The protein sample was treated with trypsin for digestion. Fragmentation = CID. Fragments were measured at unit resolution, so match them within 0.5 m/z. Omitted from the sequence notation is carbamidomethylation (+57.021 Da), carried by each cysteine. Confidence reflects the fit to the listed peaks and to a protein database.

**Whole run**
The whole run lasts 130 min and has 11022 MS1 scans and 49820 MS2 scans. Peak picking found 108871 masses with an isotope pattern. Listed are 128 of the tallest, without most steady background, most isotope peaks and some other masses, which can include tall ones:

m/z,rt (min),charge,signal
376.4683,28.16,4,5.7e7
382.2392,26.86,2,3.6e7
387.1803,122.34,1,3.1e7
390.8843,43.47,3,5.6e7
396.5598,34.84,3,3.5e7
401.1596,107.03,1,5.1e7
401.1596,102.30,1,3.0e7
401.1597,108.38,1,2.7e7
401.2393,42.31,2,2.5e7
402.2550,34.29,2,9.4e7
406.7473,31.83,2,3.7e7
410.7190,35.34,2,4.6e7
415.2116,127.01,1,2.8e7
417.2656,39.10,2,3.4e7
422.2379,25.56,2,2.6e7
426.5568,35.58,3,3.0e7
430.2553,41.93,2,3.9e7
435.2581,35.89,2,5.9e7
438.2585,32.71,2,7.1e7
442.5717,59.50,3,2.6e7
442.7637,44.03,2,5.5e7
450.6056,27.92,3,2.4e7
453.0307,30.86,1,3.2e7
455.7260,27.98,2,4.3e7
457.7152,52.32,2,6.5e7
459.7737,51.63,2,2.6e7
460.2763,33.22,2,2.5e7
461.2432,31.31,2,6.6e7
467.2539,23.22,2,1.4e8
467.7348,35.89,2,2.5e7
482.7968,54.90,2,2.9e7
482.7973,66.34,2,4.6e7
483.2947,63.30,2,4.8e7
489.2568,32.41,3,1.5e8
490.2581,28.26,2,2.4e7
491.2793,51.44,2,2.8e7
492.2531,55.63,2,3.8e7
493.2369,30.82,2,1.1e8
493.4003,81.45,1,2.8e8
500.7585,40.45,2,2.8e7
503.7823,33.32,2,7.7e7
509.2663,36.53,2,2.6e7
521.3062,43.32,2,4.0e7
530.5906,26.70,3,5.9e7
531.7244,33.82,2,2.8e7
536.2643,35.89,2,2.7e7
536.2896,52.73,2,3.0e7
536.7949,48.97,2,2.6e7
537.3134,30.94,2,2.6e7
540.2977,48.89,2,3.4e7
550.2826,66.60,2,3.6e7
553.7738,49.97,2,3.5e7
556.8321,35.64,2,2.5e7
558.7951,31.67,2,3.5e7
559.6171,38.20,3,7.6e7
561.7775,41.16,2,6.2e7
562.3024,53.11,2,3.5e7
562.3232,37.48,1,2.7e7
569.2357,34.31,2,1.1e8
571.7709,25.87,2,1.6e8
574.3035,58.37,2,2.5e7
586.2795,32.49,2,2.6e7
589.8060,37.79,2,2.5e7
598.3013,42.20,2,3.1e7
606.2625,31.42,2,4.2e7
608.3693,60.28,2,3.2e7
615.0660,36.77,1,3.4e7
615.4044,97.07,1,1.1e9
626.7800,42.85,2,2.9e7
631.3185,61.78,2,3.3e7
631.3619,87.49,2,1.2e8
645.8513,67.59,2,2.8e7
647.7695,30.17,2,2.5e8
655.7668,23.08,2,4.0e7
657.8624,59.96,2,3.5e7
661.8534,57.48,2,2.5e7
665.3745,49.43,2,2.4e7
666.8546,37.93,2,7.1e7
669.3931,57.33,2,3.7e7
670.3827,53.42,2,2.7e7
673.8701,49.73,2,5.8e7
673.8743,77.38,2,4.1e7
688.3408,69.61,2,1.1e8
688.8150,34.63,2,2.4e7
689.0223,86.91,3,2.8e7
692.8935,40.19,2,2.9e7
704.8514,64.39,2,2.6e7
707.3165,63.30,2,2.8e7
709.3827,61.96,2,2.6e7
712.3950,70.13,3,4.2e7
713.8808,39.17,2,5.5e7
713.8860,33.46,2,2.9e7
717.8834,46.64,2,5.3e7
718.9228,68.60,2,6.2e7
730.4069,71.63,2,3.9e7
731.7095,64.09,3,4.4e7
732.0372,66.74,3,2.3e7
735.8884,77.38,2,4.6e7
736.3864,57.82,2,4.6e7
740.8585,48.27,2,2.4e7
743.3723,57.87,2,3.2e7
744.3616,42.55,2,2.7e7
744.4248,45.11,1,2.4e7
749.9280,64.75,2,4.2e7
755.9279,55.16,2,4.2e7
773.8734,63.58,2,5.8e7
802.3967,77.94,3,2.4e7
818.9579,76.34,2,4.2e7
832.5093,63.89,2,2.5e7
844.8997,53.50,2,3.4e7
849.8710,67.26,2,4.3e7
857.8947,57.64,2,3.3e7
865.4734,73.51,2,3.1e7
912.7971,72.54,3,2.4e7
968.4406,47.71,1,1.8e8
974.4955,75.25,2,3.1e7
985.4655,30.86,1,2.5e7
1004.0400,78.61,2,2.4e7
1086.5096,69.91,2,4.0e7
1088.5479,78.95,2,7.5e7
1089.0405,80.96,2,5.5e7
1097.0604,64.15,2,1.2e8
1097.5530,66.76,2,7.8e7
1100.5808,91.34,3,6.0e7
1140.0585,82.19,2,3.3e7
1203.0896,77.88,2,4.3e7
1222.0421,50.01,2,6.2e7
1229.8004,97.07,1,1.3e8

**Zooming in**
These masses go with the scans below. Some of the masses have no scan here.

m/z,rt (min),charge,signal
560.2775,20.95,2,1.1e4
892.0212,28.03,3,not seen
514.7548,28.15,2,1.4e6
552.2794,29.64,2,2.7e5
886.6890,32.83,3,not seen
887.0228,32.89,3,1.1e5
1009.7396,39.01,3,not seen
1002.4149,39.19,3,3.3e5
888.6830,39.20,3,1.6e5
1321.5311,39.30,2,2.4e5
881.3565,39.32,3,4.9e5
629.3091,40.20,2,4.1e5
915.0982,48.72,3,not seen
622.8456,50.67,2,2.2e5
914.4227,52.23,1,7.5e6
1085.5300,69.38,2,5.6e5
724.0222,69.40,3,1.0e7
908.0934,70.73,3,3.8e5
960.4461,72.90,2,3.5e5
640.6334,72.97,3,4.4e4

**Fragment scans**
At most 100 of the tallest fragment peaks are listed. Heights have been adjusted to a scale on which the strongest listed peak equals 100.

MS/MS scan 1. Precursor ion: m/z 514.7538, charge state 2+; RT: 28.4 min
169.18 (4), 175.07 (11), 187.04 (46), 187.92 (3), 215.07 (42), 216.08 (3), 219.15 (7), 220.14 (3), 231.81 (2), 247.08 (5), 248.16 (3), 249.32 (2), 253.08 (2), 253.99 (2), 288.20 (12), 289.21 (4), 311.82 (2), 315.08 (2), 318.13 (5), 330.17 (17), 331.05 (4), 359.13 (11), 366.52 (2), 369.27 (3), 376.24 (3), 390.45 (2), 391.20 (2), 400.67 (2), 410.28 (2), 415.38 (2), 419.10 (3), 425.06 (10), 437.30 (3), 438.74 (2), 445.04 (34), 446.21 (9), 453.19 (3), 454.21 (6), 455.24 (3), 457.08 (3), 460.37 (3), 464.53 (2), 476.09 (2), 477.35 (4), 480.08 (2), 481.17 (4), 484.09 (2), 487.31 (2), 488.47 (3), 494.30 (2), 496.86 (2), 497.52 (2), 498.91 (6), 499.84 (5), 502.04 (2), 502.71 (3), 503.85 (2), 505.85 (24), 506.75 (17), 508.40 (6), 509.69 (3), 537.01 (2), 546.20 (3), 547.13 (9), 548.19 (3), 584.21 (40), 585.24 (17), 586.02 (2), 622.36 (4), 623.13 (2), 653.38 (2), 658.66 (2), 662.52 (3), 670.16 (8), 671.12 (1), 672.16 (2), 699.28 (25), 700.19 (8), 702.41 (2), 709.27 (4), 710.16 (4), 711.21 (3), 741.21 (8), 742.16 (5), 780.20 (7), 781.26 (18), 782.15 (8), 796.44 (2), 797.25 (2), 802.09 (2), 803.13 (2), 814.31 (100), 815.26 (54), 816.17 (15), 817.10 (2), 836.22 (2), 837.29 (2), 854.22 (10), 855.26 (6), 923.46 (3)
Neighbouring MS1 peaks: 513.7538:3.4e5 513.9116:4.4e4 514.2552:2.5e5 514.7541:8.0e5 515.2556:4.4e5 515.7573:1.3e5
Candidate: DVDDPQALR [99%]
Interpreted peaks: y1 175.07; a2 187.04; b2 215.07; y2 288.20; b3 330.17; y3 359.13; b4 445.04; b4 iso1 446.21; p-18^2+ 505.85; y5 584.21; y5 iso1 585.24; b6 670.16; b6 iso1 671.12; y6 699.28; y6 iso1 700.19; b7 741.21; y7 814.31; y7 iso1 815.26; b8 854.22; b8 iso1 855.26

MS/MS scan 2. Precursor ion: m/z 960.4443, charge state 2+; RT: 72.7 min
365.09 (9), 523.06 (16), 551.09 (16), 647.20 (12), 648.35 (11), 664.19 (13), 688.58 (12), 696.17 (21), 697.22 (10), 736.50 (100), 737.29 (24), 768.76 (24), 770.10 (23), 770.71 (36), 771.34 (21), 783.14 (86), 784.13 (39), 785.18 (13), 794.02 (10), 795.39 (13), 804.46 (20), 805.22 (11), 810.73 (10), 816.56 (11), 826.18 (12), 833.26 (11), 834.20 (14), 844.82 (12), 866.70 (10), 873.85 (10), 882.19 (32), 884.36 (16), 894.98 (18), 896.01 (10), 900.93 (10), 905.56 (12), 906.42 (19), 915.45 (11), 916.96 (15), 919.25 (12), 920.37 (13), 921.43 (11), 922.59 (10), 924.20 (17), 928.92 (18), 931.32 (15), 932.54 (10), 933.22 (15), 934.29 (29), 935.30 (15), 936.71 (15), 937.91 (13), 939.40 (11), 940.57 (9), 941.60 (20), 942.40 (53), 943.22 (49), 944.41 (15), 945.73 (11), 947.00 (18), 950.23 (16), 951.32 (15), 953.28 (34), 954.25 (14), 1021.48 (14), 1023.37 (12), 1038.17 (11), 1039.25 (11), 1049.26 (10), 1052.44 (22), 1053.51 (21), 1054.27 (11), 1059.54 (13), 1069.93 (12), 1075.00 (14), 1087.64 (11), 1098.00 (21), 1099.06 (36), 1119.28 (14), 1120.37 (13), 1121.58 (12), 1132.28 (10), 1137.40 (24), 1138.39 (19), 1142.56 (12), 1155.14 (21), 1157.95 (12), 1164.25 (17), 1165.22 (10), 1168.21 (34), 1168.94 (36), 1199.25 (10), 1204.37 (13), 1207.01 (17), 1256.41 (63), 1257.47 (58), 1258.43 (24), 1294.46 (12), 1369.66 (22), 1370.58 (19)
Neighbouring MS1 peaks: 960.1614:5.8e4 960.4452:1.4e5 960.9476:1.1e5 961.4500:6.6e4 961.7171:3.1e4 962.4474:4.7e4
Candidate: YSNWIGFVAVSSDEMSK [99%]
Interpreted peaks: y3 or b3 365.09; a4 523.06; b4 551.09; b5-17 647.20; b5 664.19; y6 696.17; y6 iso1 697.22; y7 783.14; y7 iso1 784.13; y8 882.19; y9 953.28; y9 iso1 954.25; y10 1052.44; b10 1137.40; b10 iso1 1138.39; y12 1256.41; y12 iso1 1257.47; b12-17 1294.46; y13 1369.66; y13 iso1 1370.58

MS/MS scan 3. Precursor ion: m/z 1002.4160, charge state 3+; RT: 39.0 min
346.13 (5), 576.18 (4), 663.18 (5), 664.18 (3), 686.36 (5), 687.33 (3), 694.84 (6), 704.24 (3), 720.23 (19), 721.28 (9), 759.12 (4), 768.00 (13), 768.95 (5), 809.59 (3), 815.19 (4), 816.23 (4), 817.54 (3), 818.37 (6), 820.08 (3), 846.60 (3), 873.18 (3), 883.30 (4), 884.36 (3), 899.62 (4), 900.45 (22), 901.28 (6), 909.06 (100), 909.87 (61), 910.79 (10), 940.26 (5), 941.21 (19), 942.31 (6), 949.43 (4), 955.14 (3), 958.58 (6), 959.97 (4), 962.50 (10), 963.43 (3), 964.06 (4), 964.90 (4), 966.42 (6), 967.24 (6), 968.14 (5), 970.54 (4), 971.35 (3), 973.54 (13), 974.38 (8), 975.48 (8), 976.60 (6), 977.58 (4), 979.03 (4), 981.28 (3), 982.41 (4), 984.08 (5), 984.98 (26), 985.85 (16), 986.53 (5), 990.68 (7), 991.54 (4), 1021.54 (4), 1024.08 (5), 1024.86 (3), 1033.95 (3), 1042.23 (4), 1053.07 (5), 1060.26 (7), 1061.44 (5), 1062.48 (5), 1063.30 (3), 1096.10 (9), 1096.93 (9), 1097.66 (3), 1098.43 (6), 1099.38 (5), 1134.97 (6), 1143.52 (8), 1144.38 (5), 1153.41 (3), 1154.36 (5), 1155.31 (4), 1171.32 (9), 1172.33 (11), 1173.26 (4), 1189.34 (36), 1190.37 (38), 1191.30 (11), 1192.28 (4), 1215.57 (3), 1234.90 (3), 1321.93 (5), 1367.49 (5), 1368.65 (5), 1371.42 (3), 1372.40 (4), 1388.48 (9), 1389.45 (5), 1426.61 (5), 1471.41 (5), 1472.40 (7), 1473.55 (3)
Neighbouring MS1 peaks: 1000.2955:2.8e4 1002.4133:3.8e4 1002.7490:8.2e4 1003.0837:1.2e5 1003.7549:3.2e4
Candidate: YGSETGGYGSTEPGQYGSETGGYGSTEGNR [90%]
Interpreted peaks: y3 346.13; y5 576.18; y6 663.18; y7 720.23; y7 iso1 721.28; y15^2+ 768.00; b8 815.19; y8 883.30; y18^2+ 909.06; y9 940.26; b10-18 941.21; b10-18 iso1 942.31; y19^2+ 973.54; b11 1060.26; b11 iso1 1061.44; y22^2+ 1096.10; y11 1098.43; y11 iso1 1099.38; b12-18 1171.32; b24^2+ or b12-17 1172.33; b12 1189.34; y14 1371.42; b15 1471.41

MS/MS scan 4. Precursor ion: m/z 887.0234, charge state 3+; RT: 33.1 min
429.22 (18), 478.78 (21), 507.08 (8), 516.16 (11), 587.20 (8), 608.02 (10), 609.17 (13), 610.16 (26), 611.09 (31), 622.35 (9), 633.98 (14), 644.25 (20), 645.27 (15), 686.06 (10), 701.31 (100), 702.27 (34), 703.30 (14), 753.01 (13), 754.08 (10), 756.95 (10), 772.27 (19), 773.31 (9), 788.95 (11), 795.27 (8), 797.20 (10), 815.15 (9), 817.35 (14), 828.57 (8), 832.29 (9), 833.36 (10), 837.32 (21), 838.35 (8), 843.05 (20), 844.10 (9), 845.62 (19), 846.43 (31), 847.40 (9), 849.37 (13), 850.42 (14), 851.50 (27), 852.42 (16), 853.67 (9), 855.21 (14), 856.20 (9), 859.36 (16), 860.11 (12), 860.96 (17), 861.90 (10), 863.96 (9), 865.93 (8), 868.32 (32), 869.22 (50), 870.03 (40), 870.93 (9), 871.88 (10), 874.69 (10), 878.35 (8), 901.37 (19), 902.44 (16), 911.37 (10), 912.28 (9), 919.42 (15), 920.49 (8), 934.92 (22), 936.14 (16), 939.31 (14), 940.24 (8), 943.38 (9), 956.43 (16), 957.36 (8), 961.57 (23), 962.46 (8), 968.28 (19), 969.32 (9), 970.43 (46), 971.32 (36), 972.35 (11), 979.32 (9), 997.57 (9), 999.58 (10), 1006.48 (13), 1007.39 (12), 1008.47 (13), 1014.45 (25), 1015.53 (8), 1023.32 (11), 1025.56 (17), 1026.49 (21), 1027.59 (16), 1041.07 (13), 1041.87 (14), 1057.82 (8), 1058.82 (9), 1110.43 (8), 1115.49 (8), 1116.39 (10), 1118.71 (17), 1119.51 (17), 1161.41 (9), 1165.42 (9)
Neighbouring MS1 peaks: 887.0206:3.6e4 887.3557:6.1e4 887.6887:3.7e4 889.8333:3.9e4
Candidate: MYQGGAGGDMGGAM(+15.99)DDDGPSAGGASGAGPK isolated at M+1 [98%]
Interpreted peaks: y5 429.22; y13^2+ 507.08; y6 516.16; y7 587.20; y15^2+ 622.35; y8 644.25; y9 701.31; y9 iso1 702.27; y10 772.27; y10 iso1 773.31; y18^2+ 788.95; y19^2+ 817.35; y11 859.36; y21^2+ 911.37; y12 956.43; y12 iso1 957.36; b10 968.28; b10 iso1 969.32; b21-18^2+ 970.43; b21^2+ 979.32; y23^2+ 997.57; b25^2+ 1115.49

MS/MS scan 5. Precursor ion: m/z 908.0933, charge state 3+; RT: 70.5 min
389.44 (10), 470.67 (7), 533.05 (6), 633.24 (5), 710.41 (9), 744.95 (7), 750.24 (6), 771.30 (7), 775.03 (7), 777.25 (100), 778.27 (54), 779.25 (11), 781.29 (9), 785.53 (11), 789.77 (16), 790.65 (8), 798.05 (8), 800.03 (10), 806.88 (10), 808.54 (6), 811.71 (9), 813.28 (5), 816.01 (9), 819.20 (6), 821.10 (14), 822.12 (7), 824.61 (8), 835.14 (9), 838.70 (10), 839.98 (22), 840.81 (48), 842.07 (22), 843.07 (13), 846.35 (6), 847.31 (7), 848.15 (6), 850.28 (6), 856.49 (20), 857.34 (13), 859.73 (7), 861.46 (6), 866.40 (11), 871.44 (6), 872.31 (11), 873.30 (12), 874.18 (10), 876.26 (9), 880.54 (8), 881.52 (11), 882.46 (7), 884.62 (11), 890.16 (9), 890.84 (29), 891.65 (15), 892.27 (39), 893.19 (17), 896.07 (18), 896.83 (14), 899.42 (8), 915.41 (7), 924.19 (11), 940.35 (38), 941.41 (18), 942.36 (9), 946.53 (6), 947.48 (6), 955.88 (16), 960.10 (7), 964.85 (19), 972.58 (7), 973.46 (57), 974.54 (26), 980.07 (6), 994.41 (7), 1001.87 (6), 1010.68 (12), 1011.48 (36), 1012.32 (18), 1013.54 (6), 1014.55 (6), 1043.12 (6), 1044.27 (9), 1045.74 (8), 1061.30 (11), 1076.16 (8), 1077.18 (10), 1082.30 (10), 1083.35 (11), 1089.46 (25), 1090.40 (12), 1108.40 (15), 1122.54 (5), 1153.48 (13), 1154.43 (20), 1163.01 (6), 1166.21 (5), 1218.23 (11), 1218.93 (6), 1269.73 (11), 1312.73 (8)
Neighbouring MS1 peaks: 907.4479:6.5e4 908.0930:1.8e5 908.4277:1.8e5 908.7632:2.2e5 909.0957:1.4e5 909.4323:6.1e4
Candidate: VSTEEGVEVIMEHEAAAYPFTQER [99%]
Interpreted peaks: y7^2+ 470.67; y4 533.05; y12^2+ 710.41; y13^2+ 775.03; y6 777.25; y6 iso1 778.27; b14^2+ 785.53; b8-18 813.28; b15^2+ 821.10; y14^2+ 840.81; b16^2+ 856.49; b17^2+ 892.27; y7 940.35; y7 iso1 941.41; y16^2+ 946.53; b18^2+ 973.46; y8-17 994.41; y8 1011.48; y8 iso1 1012.32; y9 1082.30; y10 or y20^2+ 1153.48; y21^2+ 1218.23

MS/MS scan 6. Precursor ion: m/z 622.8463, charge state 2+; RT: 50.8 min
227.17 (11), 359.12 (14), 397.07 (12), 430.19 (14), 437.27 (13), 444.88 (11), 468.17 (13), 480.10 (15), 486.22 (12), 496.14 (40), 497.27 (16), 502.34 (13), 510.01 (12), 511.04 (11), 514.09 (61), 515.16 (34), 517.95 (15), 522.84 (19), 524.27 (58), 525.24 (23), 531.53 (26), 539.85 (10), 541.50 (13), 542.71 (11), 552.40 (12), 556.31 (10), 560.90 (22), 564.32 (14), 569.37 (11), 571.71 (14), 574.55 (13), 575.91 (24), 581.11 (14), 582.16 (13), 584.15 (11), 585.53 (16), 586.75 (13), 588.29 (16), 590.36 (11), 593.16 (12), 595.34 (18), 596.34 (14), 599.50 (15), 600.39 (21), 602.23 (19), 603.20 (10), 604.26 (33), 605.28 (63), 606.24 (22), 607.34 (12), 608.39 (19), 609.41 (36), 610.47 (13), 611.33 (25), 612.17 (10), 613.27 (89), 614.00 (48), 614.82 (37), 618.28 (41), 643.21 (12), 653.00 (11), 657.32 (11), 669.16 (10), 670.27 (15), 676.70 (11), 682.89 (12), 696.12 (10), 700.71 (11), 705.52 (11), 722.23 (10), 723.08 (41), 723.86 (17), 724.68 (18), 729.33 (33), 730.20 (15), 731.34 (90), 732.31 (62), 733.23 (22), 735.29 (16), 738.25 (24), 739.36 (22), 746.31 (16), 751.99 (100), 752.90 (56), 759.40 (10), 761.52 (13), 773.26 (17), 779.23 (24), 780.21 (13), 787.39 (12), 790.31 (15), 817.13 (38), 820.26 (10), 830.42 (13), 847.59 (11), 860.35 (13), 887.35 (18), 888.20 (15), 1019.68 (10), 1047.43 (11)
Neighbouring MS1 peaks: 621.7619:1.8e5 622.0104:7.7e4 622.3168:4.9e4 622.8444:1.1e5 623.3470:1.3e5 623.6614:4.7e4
Candidate: EDLGVISTAAIR [99%]
Interpreted peaks: y3 359.12; b4-18 397.07; y4 430.19; a5 486.22; b5-18 496.14; b5-18 iso1 497.27; b5 514.09; p-18^2+ 614.00; y6 618.28; y7 731.34; y8 830.42; y9 887.35

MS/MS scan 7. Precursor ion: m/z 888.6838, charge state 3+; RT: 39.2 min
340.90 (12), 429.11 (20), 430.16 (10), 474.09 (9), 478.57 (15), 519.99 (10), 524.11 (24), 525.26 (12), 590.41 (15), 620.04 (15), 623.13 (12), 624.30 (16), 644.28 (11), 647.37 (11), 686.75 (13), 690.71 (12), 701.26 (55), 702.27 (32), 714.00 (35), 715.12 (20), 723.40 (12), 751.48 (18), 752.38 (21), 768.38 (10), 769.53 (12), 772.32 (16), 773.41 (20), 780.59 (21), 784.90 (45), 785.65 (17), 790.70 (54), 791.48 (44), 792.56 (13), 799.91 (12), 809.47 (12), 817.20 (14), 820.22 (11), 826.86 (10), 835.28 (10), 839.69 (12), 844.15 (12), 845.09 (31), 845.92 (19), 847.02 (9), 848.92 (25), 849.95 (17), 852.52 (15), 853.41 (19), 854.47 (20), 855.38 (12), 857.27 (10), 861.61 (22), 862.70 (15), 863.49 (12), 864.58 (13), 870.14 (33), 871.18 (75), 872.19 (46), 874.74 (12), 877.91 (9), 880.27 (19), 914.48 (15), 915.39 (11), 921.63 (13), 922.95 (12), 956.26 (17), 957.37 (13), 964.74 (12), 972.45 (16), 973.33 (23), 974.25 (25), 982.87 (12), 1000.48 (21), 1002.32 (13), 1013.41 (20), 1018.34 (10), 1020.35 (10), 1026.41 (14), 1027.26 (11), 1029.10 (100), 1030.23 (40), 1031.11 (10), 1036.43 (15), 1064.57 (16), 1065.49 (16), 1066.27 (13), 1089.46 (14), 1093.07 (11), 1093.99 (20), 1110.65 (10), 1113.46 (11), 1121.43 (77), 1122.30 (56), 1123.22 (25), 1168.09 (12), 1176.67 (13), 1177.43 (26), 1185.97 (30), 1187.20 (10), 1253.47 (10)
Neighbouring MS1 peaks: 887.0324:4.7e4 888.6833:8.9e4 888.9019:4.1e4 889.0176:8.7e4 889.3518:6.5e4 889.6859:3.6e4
Candidate: MYQGGAGGDMGGAMDDDGPSAGGASGAGPK with a sodium ion in place of a proton (+21.982 Da); the site is not settled [90%]
Interpreted peaks: y5 429.11; y8 644.28; y16^2+ 690.71; y9 701.26; y9 iso1 702.27; y10 772.32; y20^2+ 848.92; y21^2+ 914.48; y23^2+ 1000.48; y13 1013.41; y24^2+ 1029.10; y25^2+ 1064.57; y26^2+ 1093.07; y27^2+ 1121.43

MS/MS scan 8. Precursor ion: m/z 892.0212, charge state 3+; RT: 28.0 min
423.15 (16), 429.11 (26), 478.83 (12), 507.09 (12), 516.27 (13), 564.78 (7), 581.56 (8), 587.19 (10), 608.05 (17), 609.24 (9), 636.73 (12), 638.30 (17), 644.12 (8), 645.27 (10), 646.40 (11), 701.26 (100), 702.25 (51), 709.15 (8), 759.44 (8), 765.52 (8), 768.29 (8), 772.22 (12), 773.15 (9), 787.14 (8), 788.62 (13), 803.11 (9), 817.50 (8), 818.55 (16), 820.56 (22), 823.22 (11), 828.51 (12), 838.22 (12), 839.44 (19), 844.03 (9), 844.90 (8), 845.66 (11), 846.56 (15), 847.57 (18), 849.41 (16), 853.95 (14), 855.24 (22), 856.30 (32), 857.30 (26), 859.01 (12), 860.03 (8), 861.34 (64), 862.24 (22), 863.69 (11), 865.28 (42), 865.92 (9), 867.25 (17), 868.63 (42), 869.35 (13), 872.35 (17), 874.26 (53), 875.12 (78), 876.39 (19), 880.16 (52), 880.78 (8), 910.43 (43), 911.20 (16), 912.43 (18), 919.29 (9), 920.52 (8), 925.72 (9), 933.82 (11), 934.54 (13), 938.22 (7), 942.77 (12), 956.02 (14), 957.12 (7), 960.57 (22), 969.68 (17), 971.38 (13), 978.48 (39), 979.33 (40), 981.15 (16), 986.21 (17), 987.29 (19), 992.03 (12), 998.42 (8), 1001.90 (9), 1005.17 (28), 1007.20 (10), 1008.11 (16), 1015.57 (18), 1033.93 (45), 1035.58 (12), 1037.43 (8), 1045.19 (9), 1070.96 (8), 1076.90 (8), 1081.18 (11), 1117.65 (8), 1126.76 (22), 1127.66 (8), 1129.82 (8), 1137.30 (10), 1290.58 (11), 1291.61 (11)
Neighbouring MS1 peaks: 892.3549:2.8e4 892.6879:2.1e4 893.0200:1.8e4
Relative to scan 7, this peptide measures about 10.01 Da heavier. The peaks in common include scan 7's y5, y9 and y10. Moved by the same mass, divided by the ion's charge: scan 7's y21^2+ to 919.29, y24^2+ to 1033.93, y27^2+ to 1126.76.
Candidate: MYQGGAGGDM(+15.99)GGAM(+15.99)DDDGPSAGGASGAGPK [98%]
Interpreted peaks: b3 423.15; y5 429.11; y6 516.27; y14^2+ 564.78; y7 587.19; y9 701.26; y9 iso1 702.25; y10 772.22; y19^2+ 817.50; y21^2+ 919.29; b21-18^2+ 978.48; b21^2+ 987.29; y24^2+ 1033.93; b24-18^2+ 1070.96; y27^2+ 1126.76

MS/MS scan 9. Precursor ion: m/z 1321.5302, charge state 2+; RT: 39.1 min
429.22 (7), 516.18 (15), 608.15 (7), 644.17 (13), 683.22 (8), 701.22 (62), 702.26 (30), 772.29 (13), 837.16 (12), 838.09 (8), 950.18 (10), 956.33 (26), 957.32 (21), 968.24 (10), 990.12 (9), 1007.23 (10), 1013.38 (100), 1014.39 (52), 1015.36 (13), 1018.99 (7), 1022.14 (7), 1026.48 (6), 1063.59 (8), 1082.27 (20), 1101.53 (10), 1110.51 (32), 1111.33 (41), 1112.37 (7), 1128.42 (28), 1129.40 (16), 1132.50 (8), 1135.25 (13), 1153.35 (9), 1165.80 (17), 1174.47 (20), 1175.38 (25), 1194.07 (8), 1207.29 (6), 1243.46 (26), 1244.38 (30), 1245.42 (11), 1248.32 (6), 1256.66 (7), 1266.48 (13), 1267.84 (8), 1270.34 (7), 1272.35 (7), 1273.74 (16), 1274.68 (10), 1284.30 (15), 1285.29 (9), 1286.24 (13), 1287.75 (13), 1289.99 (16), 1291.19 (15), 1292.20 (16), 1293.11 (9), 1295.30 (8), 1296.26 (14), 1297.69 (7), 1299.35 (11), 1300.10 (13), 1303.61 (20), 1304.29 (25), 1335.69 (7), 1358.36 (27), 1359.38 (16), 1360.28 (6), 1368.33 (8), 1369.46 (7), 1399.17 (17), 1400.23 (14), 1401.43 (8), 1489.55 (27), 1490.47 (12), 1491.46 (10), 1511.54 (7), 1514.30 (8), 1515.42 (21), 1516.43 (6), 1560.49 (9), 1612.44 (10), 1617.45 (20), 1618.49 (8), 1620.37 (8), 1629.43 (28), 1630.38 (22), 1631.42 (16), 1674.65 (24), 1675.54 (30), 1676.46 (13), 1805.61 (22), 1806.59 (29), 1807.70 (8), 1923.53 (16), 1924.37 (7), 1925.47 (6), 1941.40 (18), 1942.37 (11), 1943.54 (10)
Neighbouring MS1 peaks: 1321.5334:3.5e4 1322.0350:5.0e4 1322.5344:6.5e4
Relative to scan 7, this peptide measures about 21.98 Da lighter. Recurring here: that scan's y5, y8, y9, y10 and y13. Moved by the same mass, divided by the ion's charge: that scan's y27^2+ to 1110.51.
Candidate: MYQGGAGGDMGGAMDDDGPSAGGASGAGPK [99%]
Interpreted peaks: y5 429.22; y6 516.18; b6 608.15; y8 644.17; y9-18 683.22; y9 701.22; y9 iso1 702.26; y10 772.29; b9 837.16; b9 iso1 838.09; b10-18 950.18; y12 956.33; b10 968.24; b11-18 1007.23; y13 1013.38; y13 iso1 1014.39; b12 1082.27; y27^2+ 1110.51; y14-17 1111.33; y14-17 iso1 1112.37; y14 1128.42; y14 iso1 1129.40; b13-18 1135.25; b13 1153.35; y28^2+ 1174.47; y15 1243.46; b14 1284.30; b14 iso1 1285.29; y16 1358.36; y16 iso1 1359.38; y17 1489.55; y17 iso1 1490.47; b16 1514.30; y18 1560.49; b17-17 1612.44; y19 1617.45; y19 iso1 1618.49; b17 1629.43; b17 iso1 1630.38; y20 1674.65; y20 iso1 1675.54; y21 1805.61; y21 iso1 1806.59; b21-18 1923.53; b21-18 iso1 1924.37

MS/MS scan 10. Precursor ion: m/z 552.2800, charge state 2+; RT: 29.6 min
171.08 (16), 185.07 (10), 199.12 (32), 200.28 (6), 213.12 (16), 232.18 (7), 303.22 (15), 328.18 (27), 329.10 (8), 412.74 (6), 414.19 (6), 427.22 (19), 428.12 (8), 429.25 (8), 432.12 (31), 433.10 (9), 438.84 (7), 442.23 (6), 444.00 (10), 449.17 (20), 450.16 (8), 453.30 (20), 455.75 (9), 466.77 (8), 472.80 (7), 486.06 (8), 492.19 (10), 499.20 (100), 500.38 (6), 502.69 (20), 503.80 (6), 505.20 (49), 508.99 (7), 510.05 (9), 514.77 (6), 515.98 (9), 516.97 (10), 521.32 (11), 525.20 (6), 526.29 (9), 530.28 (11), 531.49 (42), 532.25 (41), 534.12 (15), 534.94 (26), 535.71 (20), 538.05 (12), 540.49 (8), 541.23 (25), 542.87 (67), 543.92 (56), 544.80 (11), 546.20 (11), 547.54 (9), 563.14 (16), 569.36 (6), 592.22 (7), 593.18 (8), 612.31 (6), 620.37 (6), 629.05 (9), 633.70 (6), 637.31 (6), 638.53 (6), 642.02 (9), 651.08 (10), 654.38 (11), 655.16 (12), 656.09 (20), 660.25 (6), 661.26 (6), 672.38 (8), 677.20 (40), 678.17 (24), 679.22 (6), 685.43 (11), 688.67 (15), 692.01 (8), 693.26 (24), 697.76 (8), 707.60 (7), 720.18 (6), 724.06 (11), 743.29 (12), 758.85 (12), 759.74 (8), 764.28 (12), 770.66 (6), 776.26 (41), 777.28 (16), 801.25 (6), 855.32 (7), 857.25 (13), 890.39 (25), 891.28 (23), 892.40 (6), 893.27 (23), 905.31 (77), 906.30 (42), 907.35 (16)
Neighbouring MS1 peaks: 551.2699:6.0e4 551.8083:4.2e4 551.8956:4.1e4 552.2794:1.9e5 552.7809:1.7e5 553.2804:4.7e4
Candidate: VVEVNMEAGR [99%]
Interpreted peaks: a2 171.08; b2 199.12; y2 232.18; y3 303.22; b3 328.18; y4-18 414.19; b4 427.22; y4 432.12; y4 iso1 433.10; y8^2+ 453.30; y9^2+ 502.69; b5 541.23; p-18^2+ 542.87; y5 563.14; y6-17 660.25; b6 672.38; y6 677.20; y7 776.26; y7 iso1 777.28; b7 801.25; b8-17 855.32; y8 905.31; y8 iso1 906.30

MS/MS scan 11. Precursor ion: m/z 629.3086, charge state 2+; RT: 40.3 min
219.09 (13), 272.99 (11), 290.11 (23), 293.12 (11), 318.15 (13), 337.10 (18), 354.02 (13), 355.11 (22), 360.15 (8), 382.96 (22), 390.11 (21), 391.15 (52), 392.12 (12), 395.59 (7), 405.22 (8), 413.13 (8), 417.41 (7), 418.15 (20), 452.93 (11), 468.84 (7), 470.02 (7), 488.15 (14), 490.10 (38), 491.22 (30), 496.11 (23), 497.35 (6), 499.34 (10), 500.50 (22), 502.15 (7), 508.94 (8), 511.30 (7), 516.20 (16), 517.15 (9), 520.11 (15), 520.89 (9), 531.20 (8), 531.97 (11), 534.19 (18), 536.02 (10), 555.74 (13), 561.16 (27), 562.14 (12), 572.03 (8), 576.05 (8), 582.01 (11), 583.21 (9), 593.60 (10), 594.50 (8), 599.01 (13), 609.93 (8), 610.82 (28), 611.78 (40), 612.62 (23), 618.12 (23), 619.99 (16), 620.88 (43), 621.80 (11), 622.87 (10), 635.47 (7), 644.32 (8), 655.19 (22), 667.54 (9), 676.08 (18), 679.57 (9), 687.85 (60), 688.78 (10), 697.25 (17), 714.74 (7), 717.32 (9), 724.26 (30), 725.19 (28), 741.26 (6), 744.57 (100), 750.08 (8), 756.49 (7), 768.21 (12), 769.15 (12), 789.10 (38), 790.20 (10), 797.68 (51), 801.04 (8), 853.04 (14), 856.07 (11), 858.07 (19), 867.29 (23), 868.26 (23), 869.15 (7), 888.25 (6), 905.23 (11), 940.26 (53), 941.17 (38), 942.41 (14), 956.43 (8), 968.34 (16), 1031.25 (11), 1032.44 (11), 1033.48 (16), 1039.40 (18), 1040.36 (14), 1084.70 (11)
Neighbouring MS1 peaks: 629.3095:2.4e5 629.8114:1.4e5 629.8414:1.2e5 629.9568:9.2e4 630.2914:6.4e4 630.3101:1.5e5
Candidate: AFVSEYAVTDR [99%]
Interpreted peaks: b2 219.09; y2 or a3 290.11; b3 318.15; y3 391.15; y3 iso1 392.12; b4 405.22; y4 490.10; y9-18^2+ 511.30; b5-18 516.20; b5 534.19; y5 561.16; y5 iso1 562.14; b6 697.25; y6 724.26; b7-18 750.08; b7 768.21; b8 867.29; y8 940.26; y8 iso1 941.17; b9 968.34; y9 1039.40; y9 iso1 1040.36

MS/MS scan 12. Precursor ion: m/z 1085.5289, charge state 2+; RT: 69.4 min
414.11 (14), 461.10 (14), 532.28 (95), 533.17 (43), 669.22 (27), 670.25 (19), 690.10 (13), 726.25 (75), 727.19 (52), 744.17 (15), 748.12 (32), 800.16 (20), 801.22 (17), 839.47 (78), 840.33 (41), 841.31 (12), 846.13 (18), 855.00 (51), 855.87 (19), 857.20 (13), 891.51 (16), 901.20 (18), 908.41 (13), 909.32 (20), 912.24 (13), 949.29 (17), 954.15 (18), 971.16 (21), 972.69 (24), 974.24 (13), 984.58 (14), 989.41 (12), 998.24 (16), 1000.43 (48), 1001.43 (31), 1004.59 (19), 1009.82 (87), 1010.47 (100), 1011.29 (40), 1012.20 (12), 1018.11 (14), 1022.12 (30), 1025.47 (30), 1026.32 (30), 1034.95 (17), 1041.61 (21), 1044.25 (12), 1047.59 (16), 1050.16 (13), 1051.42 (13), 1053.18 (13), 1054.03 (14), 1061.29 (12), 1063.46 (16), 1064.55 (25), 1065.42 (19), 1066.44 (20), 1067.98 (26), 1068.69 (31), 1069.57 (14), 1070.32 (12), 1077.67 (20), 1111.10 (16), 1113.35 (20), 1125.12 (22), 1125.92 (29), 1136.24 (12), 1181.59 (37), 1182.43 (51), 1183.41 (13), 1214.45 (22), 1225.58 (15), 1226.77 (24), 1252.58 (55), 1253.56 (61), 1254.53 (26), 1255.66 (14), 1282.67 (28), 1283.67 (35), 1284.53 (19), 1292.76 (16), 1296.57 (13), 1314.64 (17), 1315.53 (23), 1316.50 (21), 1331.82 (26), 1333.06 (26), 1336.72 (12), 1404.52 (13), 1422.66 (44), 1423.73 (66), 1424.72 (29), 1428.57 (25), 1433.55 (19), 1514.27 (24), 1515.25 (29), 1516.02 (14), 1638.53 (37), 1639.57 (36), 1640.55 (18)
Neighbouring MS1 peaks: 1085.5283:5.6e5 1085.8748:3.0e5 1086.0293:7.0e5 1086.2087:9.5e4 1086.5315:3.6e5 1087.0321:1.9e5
Candidate: AGSMDNGDGIAVGWLGHPIFR [99%]
Interpreted peaks: y4 532.28; y4 iso1 533.17; y5 669.22; y6 726.25; b8 748.12; y7 839.47; y7 iso1 840.33; y16^2+ 855.00; b10-17 901.20; y8 1025.47; y9-18 1064.55; b12-18 1070.32; y10 1181.59; y11 1252.58; y13 1422.66; b17 1638.53; b17 iso1 1639.57

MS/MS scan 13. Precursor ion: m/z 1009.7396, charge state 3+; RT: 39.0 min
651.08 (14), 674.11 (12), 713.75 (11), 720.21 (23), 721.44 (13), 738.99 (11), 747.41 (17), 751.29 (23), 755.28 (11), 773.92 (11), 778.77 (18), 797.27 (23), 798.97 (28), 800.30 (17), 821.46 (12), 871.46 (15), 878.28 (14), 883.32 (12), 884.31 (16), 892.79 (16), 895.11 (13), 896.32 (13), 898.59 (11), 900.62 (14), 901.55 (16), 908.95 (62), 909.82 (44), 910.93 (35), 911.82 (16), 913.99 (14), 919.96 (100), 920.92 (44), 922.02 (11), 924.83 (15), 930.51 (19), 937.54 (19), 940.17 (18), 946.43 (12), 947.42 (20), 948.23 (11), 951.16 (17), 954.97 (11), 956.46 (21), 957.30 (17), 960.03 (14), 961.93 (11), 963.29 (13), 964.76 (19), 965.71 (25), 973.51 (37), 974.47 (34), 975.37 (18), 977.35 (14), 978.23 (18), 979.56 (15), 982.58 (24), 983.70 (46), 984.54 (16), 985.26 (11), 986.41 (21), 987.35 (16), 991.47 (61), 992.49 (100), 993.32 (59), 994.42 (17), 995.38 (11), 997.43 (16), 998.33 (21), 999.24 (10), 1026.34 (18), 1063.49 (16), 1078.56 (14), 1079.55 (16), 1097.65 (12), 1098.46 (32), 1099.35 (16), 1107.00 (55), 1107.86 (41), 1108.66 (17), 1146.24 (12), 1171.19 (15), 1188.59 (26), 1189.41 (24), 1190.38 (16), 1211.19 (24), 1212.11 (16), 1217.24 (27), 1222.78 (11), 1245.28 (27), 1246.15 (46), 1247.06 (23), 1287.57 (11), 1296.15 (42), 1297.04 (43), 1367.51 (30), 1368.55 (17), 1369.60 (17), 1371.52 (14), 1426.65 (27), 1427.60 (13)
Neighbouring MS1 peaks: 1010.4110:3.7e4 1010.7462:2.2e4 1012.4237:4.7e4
Compared with scan 3, this peptide measures about 21.97 Da heavier. The peaks in common include scan 3's y7, y8 and y11. Shifted by that mass, divided by the ion's charge: scan 3's y15^2+ to 778.77, y18^2+ to 919.96, y22^2+ to 1107.00.
Candidate: YGSETGGYGSTEPGQYGSETGGYGSTEGNR with a sodium ion in place of a proton (+21.982 Da); the site is not settled [90%]
Interpreted peaks: y7 720.21; y15^2+ 778.77; y17^2+ 871.46; y8 883.32; y18^2+ 919.96; y10 997.43; y21^2+ 1078.56; y11 1098.46; y11 iso1 1099.35; y22^2+ 1107.00; y23^2+ 1188.59; y24^2+ 1217.24; y26^2+ 1296.15

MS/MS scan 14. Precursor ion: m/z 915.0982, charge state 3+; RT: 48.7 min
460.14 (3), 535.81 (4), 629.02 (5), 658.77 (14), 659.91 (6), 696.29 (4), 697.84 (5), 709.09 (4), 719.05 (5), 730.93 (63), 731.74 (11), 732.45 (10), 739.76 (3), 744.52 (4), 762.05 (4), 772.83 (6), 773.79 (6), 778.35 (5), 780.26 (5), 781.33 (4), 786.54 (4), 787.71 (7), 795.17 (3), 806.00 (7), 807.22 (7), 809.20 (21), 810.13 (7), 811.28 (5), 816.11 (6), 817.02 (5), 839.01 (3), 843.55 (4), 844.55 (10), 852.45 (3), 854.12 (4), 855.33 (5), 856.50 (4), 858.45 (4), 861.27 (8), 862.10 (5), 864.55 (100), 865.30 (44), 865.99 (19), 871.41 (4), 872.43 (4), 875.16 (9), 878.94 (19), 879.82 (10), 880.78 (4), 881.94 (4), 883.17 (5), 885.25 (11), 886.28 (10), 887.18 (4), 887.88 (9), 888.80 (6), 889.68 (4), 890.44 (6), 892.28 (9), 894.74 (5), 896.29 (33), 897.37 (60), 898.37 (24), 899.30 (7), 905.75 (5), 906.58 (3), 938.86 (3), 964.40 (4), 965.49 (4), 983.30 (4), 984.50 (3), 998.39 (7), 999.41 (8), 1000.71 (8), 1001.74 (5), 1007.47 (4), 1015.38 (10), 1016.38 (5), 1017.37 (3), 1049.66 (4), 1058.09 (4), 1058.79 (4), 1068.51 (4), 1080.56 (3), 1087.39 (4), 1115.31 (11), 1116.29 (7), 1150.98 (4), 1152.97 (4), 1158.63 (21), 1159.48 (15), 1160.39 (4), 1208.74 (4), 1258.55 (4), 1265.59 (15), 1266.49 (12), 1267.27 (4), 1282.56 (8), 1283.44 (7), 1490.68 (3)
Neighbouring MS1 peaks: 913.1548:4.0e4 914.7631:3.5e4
Candidate: VLDVSNNCIPGLPCQRPTQECER isolated at M+1 [90%]
Interpreted peaks: y11^2+ 730.93; y14^2+ 864.55; b8-17 885.25; b9 1015.38; b9 iso1 1016.38; y17^2+ 1058.09; y18^2+ 1115.31; y19^2+ 1158.63; y21^2+ 1265.59; b12 1282.56; b12 iso1 1283.44

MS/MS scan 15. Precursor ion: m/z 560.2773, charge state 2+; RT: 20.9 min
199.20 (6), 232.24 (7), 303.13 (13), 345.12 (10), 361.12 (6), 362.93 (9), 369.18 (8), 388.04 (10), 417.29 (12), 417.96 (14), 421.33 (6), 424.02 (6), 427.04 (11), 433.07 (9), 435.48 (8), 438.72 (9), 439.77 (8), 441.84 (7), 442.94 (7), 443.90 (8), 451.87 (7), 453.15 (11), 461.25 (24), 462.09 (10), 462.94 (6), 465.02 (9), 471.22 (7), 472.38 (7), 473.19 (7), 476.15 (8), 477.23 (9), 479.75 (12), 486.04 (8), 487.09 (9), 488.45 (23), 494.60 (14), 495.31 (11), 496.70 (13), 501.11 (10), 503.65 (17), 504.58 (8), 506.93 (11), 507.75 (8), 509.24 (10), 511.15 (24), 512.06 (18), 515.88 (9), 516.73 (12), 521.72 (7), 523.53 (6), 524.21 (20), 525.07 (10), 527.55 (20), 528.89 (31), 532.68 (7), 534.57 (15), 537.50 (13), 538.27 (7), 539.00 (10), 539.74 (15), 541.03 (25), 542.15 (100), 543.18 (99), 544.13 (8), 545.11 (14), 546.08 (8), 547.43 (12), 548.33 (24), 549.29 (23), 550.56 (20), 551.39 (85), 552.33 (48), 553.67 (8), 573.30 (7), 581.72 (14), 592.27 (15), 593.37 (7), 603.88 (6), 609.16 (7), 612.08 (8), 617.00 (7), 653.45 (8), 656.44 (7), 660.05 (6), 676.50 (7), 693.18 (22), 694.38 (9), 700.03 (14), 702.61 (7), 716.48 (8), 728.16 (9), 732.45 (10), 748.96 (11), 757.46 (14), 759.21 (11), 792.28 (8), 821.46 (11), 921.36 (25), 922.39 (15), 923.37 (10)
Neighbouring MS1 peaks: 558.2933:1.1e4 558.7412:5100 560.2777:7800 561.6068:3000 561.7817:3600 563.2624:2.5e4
Relative to scan 10, this peptide measures about 15.99 Da heavier. The peaks in common include scan 10's b2, b4, y2 and y3. Shifted by that mass, divided by the ion's charge: scan 10's y6 to 693.18, y7 to 792.28, y8 to 921.36, y8^2+ to 461.25.
Candidate: VVEVNM(+15.99)EAGR [99%]
Interpreted peaks: b2 199.20; y2 232.24; y3 303.13; b4 427.04; y8^2+ 461.25; b5-17 524.21; p-18^2+ 551.39; y6 693.18; y6 iso1 694.38; y7 792.28; y8 921.36; y8 iso1 922.39

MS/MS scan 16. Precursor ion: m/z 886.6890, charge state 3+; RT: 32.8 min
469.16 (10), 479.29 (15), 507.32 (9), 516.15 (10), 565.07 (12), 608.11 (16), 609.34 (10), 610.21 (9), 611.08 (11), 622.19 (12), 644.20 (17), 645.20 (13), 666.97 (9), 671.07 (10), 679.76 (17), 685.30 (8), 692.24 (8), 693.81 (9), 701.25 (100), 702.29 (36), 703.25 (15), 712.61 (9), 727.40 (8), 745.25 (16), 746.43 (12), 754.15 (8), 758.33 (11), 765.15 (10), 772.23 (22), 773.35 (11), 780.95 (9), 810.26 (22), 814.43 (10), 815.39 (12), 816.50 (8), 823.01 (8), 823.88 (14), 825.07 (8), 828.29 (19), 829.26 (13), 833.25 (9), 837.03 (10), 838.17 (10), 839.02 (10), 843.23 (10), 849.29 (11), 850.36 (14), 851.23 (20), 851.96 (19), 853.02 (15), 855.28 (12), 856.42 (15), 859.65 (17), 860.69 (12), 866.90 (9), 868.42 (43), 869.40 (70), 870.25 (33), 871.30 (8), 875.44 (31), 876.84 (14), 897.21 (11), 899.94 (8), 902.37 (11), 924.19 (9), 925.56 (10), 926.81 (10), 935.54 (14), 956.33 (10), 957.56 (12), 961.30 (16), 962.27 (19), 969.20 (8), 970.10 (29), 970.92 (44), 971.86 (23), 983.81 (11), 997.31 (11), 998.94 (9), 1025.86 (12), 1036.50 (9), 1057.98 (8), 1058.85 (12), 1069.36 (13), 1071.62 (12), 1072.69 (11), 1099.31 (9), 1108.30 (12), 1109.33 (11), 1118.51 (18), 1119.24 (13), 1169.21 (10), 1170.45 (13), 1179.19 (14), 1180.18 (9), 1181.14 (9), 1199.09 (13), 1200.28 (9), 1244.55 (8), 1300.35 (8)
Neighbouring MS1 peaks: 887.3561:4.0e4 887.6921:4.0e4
Compared with scan 8, this peptide measures about 16.00 Da lighter. Shared peaks include scan 8's y6, y9 and y10. Shifted by that mass, divided by the ion's charge: that scan's y24^2+ to 1025.86, y27^2+ to 1118.51.
Candidate: MYQGGAGGDM(+15.99)GGAMDDDGPSAGGASGAGPK [95%]
Interpreted peaks: y6 516.15; b6 608.11; y15^2+ 622.19; y8 644.20; y16^2+ 679.76; y9 701.25; y9 iso1 702.29; y17^2+ 745.25; y10 772.23; y10 iso1 773.35; y18^2+ 780.95; y12 956.33; y23^2+ 997.31; y24^2+ 1025.86; b23^2+ 1036.50; y27^2+ 1118.51; b14 1300.35

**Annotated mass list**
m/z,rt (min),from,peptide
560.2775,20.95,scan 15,VVEVNM(+15.99)EAGR
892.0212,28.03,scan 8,MYQGGAGGDM(+15.99)GGAM(+15.99)DDDGPSAGGASGAGPK
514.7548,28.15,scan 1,DVDDPQALR
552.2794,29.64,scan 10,VVEVNMEAGR
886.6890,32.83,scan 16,MYQGGAGGDM(+15.99)GGAMDDDGPSAGGASGAGPK
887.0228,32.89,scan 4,MYQGGAGGDMGGAM(+15.99)DDDGPSAGGASGAGPK isolated at M+1
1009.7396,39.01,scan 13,YGSETGGYGSTEPGQYGSETGGYGSTEGNR with a sodium ion in place of a proton (+21.982 Da) (unlocalised)
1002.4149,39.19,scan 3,YGSETGGYGSTEPGQYGSETGGYGSTEGNR
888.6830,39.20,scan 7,"MYQGGAGGDMGGAMDDDGPSAGGASGAGPK and a sodium ion in place of a proton (+21.982 Da), position not fixed by the fragments"
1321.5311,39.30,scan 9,MYQGGAGGDMGGAMDDDGPSAGGASGAGPK
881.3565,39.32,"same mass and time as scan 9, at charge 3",MYQGGAGGDMGGAMDDDGPSAGGASGAGPK
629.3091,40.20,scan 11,AFVSEYAVTDR
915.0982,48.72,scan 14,VLDVSNNCIPGLPCQRPTQECER isolated at M+1
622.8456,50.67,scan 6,EDLGVISTAAIR
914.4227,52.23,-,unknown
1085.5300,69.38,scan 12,AGSMDNGDGIAVGWLGHPIFR
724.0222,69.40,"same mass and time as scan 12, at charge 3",AGSMDNGDGIAVGWLGHPIFR
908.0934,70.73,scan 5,VSTEEGVEVIMEHEAAAYPFTQER
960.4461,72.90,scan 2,YSNWIGFVAVSSDEMSK
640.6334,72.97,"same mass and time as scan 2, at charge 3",YSNWIGFVAVSSDEMSK